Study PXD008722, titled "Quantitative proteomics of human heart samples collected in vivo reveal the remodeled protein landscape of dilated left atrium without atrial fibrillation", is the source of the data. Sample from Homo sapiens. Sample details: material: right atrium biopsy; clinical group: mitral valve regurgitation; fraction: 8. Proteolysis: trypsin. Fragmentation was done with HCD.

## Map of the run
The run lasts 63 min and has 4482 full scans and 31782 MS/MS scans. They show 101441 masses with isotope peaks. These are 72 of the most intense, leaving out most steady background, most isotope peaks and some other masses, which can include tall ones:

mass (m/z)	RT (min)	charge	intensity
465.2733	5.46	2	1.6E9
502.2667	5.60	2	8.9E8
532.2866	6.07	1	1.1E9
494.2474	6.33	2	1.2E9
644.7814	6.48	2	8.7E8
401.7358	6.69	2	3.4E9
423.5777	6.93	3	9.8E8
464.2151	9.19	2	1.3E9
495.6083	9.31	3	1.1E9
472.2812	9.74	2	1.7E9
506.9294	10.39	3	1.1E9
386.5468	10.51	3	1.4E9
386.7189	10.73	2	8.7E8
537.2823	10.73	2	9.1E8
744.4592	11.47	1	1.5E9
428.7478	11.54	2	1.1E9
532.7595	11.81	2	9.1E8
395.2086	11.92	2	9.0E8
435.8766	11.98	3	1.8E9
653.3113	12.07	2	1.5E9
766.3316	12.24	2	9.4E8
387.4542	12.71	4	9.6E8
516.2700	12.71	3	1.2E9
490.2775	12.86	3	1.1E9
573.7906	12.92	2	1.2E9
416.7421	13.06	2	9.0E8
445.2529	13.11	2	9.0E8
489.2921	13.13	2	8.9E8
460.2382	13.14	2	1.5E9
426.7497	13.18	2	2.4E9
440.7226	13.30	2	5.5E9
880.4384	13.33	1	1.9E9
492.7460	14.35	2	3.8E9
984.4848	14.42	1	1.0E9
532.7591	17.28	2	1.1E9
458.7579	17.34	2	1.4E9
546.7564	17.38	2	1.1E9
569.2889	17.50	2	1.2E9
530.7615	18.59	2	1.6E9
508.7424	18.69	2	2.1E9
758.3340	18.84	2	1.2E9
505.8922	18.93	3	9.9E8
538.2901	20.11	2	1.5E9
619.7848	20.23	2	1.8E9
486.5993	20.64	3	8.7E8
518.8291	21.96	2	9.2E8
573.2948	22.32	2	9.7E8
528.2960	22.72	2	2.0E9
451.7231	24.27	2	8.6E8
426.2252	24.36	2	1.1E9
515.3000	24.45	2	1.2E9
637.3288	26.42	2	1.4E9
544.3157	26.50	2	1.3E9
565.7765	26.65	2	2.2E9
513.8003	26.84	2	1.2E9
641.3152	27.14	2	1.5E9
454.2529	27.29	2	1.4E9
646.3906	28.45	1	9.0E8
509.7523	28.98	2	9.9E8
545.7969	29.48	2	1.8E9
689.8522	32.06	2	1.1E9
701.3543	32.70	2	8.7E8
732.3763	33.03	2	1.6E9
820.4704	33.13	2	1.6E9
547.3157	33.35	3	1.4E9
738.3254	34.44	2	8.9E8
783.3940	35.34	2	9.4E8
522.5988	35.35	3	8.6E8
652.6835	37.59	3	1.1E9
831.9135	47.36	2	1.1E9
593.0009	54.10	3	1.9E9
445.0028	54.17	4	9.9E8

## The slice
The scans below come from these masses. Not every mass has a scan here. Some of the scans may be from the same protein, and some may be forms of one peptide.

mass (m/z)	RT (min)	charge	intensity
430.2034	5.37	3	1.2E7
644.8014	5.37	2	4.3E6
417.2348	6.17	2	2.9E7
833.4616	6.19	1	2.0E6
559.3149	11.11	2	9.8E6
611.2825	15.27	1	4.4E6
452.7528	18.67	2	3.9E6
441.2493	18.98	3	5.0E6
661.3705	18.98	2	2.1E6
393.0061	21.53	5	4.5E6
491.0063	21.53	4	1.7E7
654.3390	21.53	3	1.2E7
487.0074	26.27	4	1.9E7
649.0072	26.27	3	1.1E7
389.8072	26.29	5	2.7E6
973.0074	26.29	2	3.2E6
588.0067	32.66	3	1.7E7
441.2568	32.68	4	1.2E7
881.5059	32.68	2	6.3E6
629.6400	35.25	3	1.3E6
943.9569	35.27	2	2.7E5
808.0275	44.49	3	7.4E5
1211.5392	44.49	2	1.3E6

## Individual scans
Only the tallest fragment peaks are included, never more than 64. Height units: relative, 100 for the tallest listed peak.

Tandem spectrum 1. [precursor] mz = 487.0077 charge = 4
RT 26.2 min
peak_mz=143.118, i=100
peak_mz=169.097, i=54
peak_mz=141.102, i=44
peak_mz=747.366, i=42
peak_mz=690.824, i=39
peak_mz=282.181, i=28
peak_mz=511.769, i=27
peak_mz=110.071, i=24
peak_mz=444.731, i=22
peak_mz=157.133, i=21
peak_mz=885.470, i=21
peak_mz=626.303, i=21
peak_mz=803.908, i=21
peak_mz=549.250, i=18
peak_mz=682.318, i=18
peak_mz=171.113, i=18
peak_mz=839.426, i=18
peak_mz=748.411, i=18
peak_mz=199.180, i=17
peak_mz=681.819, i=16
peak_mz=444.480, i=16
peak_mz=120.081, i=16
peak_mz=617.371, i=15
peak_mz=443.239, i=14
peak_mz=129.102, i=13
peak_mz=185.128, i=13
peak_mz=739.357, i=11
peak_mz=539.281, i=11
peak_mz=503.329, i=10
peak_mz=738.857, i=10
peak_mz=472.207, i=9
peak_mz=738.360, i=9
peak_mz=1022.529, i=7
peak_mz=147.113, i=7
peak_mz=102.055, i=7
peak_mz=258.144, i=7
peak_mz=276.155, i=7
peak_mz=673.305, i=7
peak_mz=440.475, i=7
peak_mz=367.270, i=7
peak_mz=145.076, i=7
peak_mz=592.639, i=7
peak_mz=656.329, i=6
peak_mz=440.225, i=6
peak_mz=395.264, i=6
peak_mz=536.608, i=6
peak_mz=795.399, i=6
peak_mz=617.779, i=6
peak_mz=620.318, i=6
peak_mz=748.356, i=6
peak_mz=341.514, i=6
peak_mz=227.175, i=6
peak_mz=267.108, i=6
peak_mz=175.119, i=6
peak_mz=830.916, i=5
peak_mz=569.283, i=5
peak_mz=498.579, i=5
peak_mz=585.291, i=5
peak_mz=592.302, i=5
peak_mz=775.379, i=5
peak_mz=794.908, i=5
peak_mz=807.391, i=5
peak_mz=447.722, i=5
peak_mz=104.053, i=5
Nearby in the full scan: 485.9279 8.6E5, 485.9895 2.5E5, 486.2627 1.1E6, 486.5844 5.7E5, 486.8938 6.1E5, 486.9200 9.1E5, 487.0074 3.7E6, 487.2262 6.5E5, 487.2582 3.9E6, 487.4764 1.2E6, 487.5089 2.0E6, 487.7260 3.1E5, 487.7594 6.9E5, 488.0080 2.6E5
Fragment annotation: 147.113 (y1 +K), 503.329 (y4 +SIR), 617.371 (y5 +N), 748.411 (y6 +M), 885.470 (y7 +H), 443.239 (y7^2), 1022.529 (y8 +H), 511.769 (y8^2), 341.514 (y8^3), 569.283 (y9^2 +D), 626.303 (y10^2 +N), 690.824 (y11^2 +E), 747.366 (y12^2 +I), 498.579 (y12^3), 803.908 (y13^2 +L), 839.426 (y14^2 +A), 592.302 (y15^3 +P), 444.480 (y15^4), 171.113 (b2 +GI), 129.102 (y1-H2O), 681.819 (y11-H2O^2), 738.360 (y12-H2O^2), 738.857 (y12-NH3^2), 794.908 (y13-H2O^2), 795.399 (y13-NH3^2), 830.916 (y14-NH3^2), 143.118 (a2), 141.102 (int(PA-CO)), 157.133 (int(AL-CO)), 169.097 (int(PA)), 185.128 (int(AL)), 199.180 (int(LI-CO)), 227.175 (int(LI)), 282.181 (int(IPA)), 395.264 (int(IPAL)), 102.055 (imm. E), 104.053 (imm. M), 110.071 (imm. H), 444.731 (y15^4 isotope), 592.639 (y15^3 isotope), 682.318 (y11-H2O^2 isotope), 739.357 (y12-NH3^2 isotope)
Possible sequences: {"GIPALIENDHHMNSIRK": 0.99}

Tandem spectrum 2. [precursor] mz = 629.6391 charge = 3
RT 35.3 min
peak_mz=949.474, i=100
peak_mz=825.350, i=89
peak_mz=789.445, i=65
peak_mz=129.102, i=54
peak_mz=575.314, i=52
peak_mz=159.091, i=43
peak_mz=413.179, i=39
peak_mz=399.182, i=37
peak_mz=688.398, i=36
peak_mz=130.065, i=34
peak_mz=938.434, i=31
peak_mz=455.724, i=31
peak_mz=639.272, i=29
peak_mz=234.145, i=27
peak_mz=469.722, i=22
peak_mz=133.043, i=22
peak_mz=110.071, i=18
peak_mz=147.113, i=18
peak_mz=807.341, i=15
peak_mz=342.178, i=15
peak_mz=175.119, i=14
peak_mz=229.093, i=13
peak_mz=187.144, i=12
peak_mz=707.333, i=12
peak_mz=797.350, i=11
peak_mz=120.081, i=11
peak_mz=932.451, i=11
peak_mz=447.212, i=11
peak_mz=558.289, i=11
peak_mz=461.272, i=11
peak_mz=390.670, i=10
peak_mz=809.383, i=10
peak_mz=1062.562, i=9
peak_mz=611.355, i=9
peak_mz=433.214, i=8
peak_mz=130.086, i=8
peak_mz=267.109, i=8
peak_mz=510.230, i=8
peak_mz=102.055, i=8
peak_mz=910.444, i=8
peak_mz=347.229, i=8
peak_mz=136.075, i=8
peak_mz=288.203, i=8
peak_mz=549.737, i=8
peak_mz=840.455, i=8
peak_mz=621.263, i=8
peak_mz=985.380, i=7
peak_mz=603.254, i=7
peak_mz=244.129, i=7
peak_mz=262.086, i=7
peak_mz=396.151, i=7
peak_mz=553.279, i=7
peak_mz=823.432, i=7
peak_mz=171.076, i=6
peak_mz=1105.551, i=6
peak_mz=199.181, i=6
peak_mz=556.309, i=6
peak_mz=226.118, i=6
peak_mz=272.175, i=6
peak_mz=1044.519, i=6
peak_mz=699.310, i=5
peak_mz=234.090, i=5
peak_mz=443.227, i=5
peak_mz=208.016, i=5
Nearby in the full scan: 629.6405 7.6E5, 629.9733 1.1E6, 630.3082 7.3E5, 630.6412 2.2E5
Fragment annotation: 147.113 (y1 +K), 234.145 (y2 +S), 347.229 (y3 +I), 461.272 (y4 +N), 575.314 (y5 +N), 688.398 (y6 +I), 789.445 (y7 +T), 949.474 (y8 +C(+57.02)), 1062.562 (y9 +I), 244.129 (b2 +KD), 510.230 (b4 +HE), 639.272 (b5 +E), 825.350 (b6 +W), 413.179 (b6^2), 938.434 (b7 +I), 469.722 (b7^2), 549.737 (b8^2 +C(+57.02)), 129.102 (y1-H2O), 130.086 (y1-NH3), 558.289 (y5-NH3), 932.451 (y8-NH3), 226.118 (b2-H2O), 621.263 (b5-H2O), 807.341 (b6-H2O), 910.444 (a7), 229.093 (int(NN)), 234.090 (int(C(+57.02)T-CO)), 262.086 (int(C(+57.02)T)), 267.109 (int(HE)), 342.178 (int(INN)), 396.151 (int(HEE)), 443.227 (int(TINN)), 102.055 (imm. E), 110.071 (imm. H), 133.043 (imm. C(cam)), 159.091 (imm. W)
Possible sequences: {"KDHEEWIC(+57.02)TINNISK": 0.99}

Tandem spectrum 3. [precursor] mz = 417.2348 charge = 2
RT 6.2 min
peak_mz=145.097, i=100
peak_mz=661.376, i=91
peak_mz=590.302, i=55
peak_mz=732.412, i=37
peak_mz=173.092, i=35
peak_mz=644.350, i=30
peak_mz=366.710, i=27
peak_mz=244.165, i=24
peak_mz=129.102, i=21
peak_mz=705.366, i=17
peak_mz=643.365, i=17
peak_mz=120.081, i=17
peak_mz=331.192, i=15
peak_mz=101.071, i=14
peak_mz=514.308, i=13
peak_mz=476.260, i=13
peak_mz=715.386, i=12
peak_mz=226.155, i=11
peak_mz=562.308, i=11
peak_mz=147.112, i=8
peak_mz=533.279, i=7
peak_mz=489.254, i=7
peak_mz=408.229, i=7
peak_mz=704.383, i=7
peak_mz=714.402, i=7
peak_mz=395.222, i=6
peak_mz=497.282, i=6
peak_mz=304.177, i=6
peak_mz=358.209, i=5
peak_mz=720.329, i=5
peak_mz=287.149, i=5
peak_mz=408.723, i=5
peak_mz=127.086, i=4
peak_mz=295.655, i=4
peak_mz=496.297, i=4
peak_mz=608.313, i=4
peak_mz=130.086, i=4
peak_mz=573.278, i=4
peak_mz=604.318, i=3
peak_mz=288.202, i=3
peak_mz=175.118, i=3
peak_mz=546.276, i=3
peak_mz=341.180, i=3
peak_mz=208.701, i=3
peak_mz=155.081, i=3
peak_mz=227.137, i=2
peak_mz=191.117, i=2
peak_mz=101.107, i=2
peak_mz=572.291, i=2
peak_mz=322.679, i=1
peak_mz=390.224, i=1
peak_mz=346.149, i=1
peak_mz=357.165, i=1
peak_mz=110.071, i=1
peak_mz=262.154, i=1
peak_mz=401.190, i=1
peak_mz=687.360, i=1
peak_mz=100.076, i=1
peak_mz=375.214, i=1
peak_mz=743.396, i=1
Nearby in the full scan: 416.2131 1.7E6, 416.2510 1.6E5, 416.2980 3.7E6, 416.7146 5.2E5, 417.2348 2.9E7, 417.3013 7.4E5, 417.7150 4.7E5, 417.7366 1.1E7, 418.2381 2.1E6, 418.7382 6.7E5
Fragment annotation: 147.112 (y1 +K), 244.165 (y2 +P), 358.209 (y3 +N), 514.308 (y4 +R), 661.376 (y5 +F), 331.192 (y5^2), 732.412 (y6 +A), 366.710 (y6^2), 173.092 (b2 +TA), 476.260 (b4 +FR), 590.302 (b5 +N), 295.655 (b5^2), 687.360 (b6 +P), 129.102 (y1-H2O), 130.086 (y1-NH3), 226.155 (y2-H2O), 227.137 (y2-NH3), 341.180 (y3-NH3), 496.297 (y4-H2O), 497.282 (y4-NH3), 644.350 (y5-NH3), 322.679 (y5-NH3^2), 715.386 (y6-NH3), 155.081 (b2-H2O), 572.291 (b5-H2O), 573.278 (b5-NH3), 145.097 (a2), 562.308 (a5), 408.229 (p-H2O^2), 408.723 (p-NH3^2), 304.177 (int(FR)), 375.214 (int(AFR)), 489.254 (int(AFRN)), 101.107 (imm. K), 120.081 (imm. F)
Possible sequences: {"TAFRNPK": 0.99}

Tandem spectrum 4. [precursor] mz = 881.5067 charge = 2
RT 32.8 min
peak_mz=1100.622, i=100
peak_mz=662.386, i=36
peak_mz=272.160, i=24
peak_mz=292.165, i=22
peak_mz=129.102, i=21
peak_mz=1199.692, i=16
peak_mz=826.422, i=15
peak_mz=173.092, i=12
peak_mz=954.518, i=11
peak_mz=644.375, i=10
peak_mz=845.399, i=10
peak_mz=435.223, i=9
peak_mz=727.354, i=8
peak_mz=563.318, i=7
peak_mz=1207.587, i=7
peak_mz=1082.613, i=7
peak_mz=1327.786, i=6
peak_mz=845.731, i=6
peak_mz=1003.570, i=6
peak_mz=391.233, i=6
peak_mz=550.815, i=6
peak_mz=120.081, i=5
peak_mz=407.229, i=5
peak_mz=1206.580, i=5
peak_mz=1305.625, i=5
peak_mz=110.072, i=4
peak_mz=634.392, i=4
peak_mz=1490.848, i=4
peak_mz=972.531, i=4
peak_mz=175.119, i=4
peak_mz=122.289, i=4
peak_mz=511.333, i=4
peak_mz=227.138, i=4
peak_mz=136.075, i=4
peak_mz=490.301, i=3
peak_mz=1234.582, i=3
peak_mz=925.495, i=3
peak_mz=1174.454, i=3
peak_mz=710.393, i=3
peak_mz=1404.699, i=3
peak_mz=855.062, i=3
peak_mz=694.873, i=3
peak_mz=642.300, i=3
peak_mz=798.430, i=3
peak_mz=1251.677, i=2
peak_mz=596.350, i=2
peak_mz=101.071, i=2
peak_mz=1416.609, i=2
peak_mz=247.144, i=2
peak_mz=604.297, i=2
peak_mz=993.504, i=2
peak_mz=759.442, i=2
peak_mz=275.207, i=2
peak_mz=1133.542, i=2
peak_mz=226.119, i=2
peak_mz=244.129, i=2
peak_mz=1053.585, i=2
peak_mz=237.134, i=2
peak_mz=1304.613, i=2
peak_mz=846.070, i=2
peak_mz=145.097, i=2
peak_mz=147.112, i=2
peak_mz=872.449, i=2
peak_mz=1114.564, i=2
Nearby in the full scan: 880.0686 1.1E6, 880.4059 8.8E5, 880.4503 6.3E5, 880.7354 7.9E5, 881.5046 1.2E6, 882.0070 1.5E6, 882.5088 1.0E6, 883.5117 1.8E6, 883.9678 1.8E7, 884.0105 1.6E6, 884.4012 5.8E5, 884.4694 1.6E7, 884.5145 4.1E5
Fragment annotation: 147.112 (y1 +K), 275.207 (y2 +K), 511.333 (y4 +HV), 1100.622 (y9), 550.815 (y9^2), 1199.692 (y10 +V), 1327.786 (y11 +K), 1490.848 (y12 +Y), 173.092 (b2 +TA), 272.160 (b3 +V), 435.223 (b4 +Y), 563.318 (b5 +K), 662.386 (b6 +V), 759.442 (b7 +P), 1251.677 (b11), 694.873 (b12^2 +H), 129.102 (y1-H2O), 1082.613 (y9-H2O), 644.375 (b6-H2O), 145.097 (a2), 407.229 (a4), 634.392 (a6), 237.134 (int(HV)), 292.165 (int(YK)), 391.233 (int(VYK)), 490.301 (int(VYKV)), 727.354 (int(PPFTFH)), 110.072 (imm. H), 120.081 (imm. F), 136.075 (imm. Y)
Possible sequences: {"TAVYKVPPFTFHVKK": 0.99}

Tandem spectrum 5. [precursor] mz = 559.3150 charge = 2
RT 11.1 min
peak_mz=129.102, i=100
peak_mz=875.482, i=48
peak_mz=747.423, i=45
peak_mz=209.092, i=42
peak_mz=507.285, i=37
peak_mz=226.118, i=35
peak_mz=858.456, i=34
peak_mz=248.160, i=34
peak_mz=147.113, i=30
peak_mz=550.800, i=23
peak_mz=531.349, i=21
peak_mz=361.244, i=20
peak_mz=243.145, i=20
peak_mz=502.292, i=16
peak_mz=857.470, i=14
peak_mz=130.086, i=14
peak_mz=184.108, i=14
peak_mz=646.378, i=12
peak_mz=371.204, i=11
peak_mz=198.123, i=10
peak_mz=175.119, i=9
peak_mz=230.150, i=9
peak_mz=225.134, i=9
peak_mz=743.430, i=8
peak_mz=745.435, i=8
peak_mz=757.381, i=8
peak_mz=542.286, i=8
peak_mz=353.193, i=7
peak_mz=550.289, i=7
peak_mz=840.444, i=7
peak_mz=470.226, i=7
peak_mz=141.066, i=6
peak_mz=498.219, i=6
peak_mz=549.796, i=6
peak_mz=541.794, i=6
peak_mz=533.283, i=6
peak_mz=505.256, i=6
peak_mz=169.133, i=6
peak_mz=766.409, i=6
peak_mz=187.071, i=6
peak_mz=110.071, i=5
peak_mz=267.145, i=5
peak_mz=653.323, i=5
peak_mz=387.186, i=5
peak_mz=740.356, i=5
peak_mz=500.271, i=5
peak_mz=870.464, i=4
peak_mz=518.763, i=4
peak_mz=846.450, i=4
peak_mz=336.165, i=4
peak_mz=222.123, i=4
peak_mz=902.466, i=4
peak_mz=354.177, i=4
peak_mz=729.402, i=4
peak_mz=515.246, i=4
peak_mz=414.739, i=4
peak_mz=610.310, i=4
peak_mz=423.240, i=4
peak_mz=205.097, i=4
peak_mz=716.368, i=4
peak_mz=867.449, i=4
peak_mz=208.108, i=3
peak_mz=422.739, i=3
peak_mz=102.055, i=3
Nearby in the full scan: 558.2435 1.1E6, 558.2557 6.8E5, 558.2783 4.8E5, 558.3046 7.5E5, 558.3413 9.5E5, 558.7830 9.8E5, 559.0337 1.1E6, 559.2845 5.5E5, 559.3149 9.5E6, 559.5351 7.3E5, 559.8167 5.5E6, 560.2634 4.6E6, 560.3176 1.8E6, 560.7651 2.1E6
Fragment annotation: 147.113 (y1 +K), 248.160 (y2 +T), 361.244 (y3 +L), 531.349 (y5 +GI), 646.378 (y6 +D), 747.423 (y7 +T), 875.482 (y8 +Q), 502.292 (y9^2 +K), 243.145 (b2 +NK), 371.204 (b3 +Q), 757.381 (b7), 870.464 (b8 +L), 129.102 (y1-H2O), 130.086 (y1-NH3), 230.150 (y2-H2O), 857.470 (y8-H2O), 858.456 (y8-NH3), 225.134 (b2-H2O), 226.118 (b2-NH3), 353.193 (b3-H2O), 354.177 (b3-NH3), 740.356 (b7-NH3), 550.800 (p-NH3^2), 387.186 (int(TDGI))
Possible sequences: {"NKQTDGILTK": 0.99}

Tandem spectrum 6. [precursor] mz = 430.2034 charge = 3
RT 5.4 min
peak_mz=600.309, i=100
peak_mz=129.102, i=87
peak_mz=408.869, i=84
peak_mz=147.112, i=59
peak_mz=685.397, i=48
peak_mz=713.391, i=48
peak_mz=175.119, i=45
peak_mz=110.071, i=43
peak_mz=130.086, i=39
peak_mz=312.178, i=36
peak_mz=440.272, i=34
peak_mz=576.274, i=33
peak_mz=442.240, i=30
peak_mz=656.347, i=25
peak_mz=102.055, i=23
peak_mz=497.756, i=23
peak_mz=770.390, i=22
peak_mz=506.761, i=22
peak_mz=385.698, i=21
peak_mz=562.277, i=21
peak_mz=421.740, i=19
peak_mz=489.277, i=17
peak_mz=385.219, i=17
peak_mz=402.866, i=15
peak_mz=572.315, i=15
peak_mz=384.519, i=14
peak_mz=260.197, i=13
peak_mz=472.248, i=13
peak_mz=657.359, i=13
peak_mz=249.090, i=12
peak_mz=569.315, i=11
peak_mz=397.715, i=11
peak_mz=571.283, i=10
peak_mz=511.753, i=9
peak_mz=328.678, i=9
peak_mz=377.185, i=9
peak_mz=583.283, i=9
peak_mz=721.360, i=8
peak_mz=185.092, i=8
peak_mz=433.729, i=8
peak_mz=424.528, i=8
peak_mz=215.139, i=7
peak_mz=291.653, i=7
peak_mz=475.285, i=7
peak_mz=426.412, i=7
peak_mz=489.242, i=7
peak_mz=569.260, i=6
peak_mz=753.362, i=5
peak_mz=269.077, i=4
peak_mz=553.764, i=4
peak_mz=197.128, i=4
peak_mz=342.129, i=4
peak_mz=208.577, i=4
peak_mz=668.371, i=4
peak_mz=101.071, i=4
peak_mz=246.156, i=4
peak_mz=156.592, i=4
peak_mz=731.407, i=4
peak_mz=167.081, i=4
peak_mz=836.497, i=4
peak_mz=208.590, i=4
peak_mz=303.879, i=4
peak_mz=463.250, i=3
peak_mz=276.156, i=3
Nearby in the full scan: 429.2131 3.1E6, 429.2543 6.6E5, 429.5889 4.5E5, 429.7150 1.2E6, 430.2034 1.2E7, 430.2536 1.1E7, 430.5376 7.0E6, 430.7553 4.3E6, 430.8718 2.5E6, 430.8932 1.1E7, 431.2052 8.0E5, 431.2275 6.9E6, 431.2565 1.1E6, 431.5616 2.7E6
Fragment annotation: 175.119 (y1 +R), 312.178 (y2 +H), 156.592 (y2^2), 440.272 (y3 +K), 569.315 (y4 +E), 656.347 (y5 +S), 328.678 (y5^2), 770.390 (y6 +N), 385.698 (y6^2), 442.240 (y7^2 +L), 506.761 (y8^2 +E), 571.283 (y9^2 +E), 276.156 (y4-H2O^2), 753.362 (y6-NH3), 377.185 (y6-NH3^2), 433.729 (y7-NH3^2), 497.756 (y8-H2O^2), 562.277 (y9-H2O^2), 342.129 (b3-CH4SO), 569.260 (b5-CH4SO), 249.090 (a2), 408.869 (p-CH4SO^3), 424.528 (p-NH3^3), 102.055 (imm. E), 110.071 (imm. H)
Possible sequences: {"M(+15.99)EELNSEKHR": 0.99}
Probable co-eluting peptide: RVESQLK (2+), giving 147.112 (y1), 260.197 (y2), 385.219 (b3), 472.248 (b4), 475.285 (y4), 600.309 (b5), 713.391 (b6)

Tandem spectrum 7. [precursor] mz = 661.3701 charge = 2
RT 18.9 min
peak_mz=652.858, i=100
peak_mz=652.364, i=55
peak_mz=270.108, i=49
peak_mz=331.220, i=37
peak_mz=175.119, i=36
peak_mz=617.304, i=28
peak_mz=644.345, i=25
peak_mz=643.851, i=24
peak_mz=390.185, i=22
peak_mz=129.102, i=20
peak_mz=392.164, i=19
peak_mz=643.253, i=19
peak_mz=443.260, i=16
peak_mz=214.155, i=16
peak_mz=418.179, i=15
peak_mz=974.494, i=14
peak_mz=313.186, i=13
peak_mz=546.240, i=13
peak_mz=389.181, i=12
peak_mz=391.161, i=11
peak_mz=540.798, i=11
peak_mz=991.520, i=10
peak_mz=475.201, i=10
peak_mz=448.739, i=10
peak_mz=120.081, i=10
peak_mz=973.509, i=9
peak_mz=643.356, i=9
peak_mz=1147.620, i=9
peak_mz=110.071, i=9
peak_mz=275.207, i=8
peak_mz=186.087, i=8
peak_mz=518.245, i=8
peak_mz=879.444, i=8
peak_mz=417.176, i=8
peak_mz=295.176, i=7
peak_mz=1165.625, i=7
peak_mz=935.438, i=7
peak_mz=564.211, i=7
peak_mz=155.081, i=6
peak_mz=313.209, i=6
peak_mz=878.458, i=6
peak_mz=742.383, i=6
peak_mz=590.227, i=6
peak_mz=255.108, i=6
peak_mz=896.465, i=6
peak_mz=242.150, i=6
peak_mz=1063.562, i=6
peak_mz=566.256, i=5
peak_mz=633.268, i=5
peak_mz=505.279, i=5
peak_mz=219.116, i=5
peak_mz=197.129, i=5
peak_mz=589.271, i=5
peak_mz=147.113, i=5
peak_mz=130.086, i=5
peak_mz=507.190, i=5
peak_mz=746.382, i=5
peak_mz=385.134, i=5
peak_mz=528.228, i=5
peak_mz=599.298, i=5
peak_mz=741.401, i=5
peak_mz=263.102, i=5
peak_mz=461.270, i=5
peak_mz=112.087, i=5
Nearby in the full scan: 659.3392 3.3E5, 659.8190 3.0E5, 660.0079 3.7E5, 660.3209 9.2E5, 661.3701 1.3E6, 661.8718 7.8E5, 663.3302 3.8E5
Fragment annotation: 175.119 (y1 +R), 331.220 (y2 +R), 896.465 (y7), 448.739 (y7^2), 505.279 (y8^2 +L), 540.798 (y9^2 +A), 242.150 (b2 +QI), 313.186 (b3 +A), 991.520 (b9), 1147.620 (b10 +R), 313.209 (y2-H2O), 741.401 (y6-H2O), 742.383 (y6-NH3), 878.458 (y7-H2O), 879.444 (y7-NH3), 1063.562 (y9-NH3), 295.176 (b3-H2O), 746.382 (b7-NH3), 973.509 (b9-H2O), 974.494 (b9-NH3), 214.155 (a2), 652.364 (p-H2O^2), 652.858 (p-NH3^2), 110.071 (imm. H), 112.087 (imm. R-NH3)
Possible sequences: {"QIALHAELDRR": 0.99}

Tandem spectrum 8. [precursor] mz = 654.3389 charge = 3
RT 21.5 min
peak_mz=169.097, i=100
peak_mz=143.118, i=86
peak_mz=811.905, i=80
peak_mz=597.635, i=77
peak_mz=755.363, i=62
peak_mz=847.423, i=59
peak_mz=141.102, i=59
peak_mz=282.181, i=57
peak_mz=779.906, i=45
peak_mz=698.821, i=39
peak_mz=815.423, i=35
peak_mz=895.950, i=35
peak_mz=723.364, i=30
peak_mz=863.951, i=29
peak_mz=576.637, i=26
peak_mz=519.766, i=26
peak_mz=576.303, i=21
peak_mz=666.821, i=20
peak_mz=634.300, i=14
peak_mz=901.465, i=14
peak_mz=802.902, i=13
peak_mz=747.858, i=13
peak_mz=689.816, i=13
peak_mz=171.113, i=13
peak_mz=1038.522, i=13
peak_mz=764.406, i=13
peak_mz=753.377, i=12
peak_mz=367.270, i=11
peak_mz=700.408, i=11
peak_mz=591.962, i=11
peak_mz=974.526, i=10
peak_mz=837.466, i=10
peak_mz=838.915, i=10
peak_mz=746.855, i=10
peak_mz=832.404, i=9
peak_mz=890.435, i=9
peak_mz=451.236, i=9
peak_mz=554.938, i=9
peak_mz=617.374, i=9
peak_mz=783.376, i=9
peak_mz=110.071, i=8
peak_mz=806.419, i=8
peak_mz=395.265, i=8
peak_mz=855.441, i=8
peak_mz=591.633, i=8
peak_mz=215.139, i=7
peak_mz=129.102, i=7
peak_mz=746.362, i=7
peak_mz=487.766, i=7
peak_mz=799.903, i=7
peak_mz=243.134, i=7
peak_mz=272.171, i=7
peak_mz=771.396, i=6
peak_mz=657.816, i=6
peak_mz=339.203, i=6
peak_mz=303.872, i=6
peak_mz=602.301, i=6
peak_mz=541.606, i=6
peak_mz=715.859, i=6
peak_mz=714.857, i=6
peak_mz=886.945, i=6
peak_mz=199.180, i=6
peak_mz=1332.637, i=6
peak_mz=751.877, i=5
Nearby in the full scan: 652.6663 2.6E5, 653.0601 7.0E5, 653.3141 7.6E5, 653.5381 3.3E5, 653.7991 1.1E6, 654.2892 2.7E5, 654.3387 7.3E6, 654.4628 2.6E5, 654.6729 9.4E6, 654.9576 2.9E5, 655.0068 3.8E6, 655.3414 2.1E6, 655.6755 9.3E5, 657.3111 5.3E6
Relative to scan 1, the neutral mass is about 15.99 Da heavier. Shared peaks include scan 1's b2 and y5. Shifted by that mass, divided by the ion's charge: scan 1's y6 to 764.406, y7 to 901.465, y7^2 to 451.236, y8 to 1038.522, y8^2 to 519.766.
Fragment annotation: 617.374 (y5), 764.406 (y6 +M(+15.99)), 901.465 (y7 +H), 451.236 (y7^2), 1038.522 (y8 +H), 519.766 (y8^2), 634.300 (y10^2 +ND), 698.821 (y11^2 +E), 755.363 (y12^2 +I), 811.905 (y13^2 +L), 847.423 (y14^2 +A), 895.950 (y15^2 +P), 597.635 (y15^3), 171.113 (b2 +GI), 339.203 (b4 +PA), 129.102 (y1-H2O), 700.408 (y6-CH4SO), 837.466 (y7-CH4SO), 974.526 (y8-CH4SO), 487.766 (y8-CH4SO^2), 602.301 (y10-CH4SO^2), 1332.637 (y11-CH4SO), 666.821 (y11-CH4SO^2), 689.816 (y11-H2O^2), 723.364 (y12-CH4SO^2), 746.362 (y12-H2O^2), 746.855 (y12-NH3^2), 779.906 (y13-CH4SO^2), 802.902 (y13-H2O^2), 815.423 (y14-CH4SO^2), 838.915 (y14-NH3^2), 863.951 (y15-CH4SO^2), 886.945 (y15-H2O^2), 143.118 (a2), 141.102 (int(PA-CO)), 169.097 (int(PA)), 215.139 (int(IE-CO)), 243.134 (int(IE)), 282.181 (int(IPA)), 395.265 (int(IPAL)), 110.071 (imm. H)
Possible sequences: {"GIPALIENDHHM(+15.99)NSIRK": 0.99}

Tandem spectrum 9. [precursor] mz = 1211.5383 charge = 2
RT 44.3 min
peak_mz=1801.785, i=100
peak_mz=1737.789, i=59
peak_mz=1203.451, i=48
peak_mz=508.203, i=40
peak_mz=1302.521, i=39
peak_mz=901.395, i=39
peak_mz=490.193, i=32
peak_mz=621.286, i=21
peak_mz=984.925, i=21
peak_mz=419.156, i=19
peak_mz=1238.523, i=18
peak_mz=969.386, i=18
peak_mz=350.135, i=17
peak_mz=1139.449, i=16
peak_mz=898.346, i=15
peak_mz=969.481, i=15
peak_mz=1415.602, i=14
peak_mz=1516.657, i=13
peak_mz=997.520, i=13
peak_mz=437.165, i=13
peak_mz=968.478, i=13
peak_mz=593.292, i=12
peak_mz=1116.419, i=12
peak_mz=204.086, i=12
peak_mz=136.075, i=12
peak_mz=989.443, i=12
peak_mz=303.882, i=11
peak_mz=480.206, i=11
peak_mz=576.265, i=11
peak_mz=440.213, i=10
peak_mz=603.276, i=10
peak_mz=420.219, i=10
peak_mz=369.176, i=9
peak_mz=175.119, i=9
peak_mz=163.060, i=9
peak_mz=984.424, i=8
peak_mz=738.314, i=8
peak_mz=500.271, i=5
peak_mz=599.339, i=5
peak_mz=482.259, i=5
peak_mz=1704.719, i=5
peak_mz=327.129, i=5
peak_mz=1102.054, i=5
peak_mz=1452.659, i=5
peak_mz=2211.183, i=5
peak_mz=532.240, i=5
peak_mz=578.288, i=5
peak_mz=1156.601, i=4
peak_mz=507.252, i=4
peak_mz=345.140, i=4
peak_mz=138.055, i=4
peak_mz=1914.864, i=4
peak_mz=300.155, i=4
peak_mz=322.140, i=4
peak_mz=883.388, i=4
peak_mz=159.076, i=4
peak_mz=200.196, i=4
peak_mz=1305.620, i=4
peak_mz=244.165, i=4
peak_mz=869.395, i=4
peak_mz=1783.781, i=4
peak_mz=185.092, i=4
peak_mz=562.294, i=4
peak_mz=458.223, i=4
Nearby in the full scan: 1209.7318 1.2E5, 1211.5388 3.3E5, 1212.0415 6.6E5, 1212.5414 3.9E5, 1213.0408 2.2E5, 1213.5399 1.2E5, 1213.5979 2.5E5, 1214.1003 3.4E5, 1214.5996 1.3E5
Fragment annotation: 175.119 (y1 +R), 420.219 (y4 +GST), 507.252 (y5 +S), 578.288 (y6 +A), 738.314 (y7 +C(+57.02)), 898.346 (y8 +C(+57.02)), 969.386 (y9 +A), 1116.419 (y10 +M(+15.99)), 1203.451 (y11 +S), 1302.521 (y12 +V), 1415.602 (y13 +I), 1516.657 (y14 +T), 1704.719 (y16 +ST), 1801.785 (y17 +P), 901.395 (y17^2), 1914.864 (y18 +L), 159.076 (b2 +SA), 322.140 (b3 +Y), 437.165 (b4 +D), 508.203 (b5 +A), 621.286 (b6 +L), 1139.449 (y11-CH4SO), 1238.523 (y12-CH4SO), 1452.659 (y14-CH4SO), 1737.789 (y17-CH4SO), 1783.781 (y17-H2O), 869.395 (y17-CH4SO^2), 419.156 (b4-H2O), 490.193 (b5-H2O), 603.276 (b6-H2O), 480.206 (a5), 593.292 (a6), 185.092 (int(PS)), 300.155 (int(DAL)), 350.135 (int(AYD)), 500.271 (int(PSTTI)), 599.339 (int(PSTTIV)), 136.075 (imm. Y)
Possible sequences: {"SAYDALPSTTIVSM(+15.99)AC(+57.02)C(+57.02)ASGSTR": 0.99}

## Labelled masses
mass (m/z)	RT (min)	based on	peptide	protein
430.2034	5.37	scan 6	M(+15.99)EELNSEKHR	AGL
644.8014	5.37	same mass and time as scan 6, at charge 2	M(+15.99)EELNSEKHR	AGL
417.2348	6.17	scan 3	TAFRNPK	AGL
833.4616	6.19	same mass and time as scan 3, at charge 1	TAFRNPK	AGL
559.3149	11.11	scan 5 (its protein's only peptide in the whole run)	NKQTDGILTK	MTMR6 (rests on one peptide)
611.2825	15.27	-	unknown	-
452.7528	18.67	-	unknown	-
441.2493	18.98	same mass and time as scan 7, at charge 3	QIALHAELDRR	APPL1
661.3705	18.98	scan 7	QIALHAELDRR	APPL1
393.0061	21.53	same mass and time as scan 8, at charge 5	GIPALIENDHHM(+15.99)NSIRK	AGL
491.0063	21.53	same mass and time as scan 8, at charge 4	GIPALIENDHHM(+15.99)NSIRK	AGL
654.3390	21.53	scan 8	GIPALIENDHHM(+15.99)NSIRK	AGL
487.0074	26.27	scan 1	GIPALIENDHHMNSIRK	AGL
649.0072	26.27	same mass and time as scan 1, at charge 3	GIPALIENDHHMNSIRK	AGL
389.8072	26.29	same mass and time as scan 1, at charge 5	GIPALIENDHHMNSIRK	AGL
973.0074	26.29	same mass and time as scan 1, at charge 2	GIPALIENDHHMNSIRK	AGL
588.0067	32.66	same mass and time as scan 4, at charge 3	TAVYKVPPFTFHVKK	CAVIN1
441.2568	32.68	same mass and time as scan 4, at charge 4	TAVYKVPPFTFHVKK	CAVIN1
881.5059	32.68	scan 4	TAVYKVPPFTFHVKK	CAVIN1
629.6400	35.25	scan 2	KDHEEWIC(+57.02)TINNISK	APPL1
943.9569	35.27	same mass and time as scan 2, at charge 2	KDHEEWIC(+57.02)TINNISK	APPL1
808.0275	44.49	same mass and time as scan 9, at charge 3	SAYDALPSTTIVSM(+15.99)AC(+57.02)C(+57.02)ASGSTR	AGL
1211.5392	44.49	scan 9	SAYDALPSTTIVSM(+15.99)AC(+57.02)C(+57.02)ASGSTR	AGL

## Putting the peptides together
- Scans 1, 3, 6, 8 and 9: 4 peptides of Glycogen debranching enzyme (AGL, P35573). These scans cover residues 270-286, 378-387, 636-658 and 749-755 of its 1532 residues.
- Scans 2 and 7: 2 peptides of DCC-interacting protein 13-alpha (APPL1, Q9UKG1). These scans cover residues 361-375 and 624-634 of its 709 residues.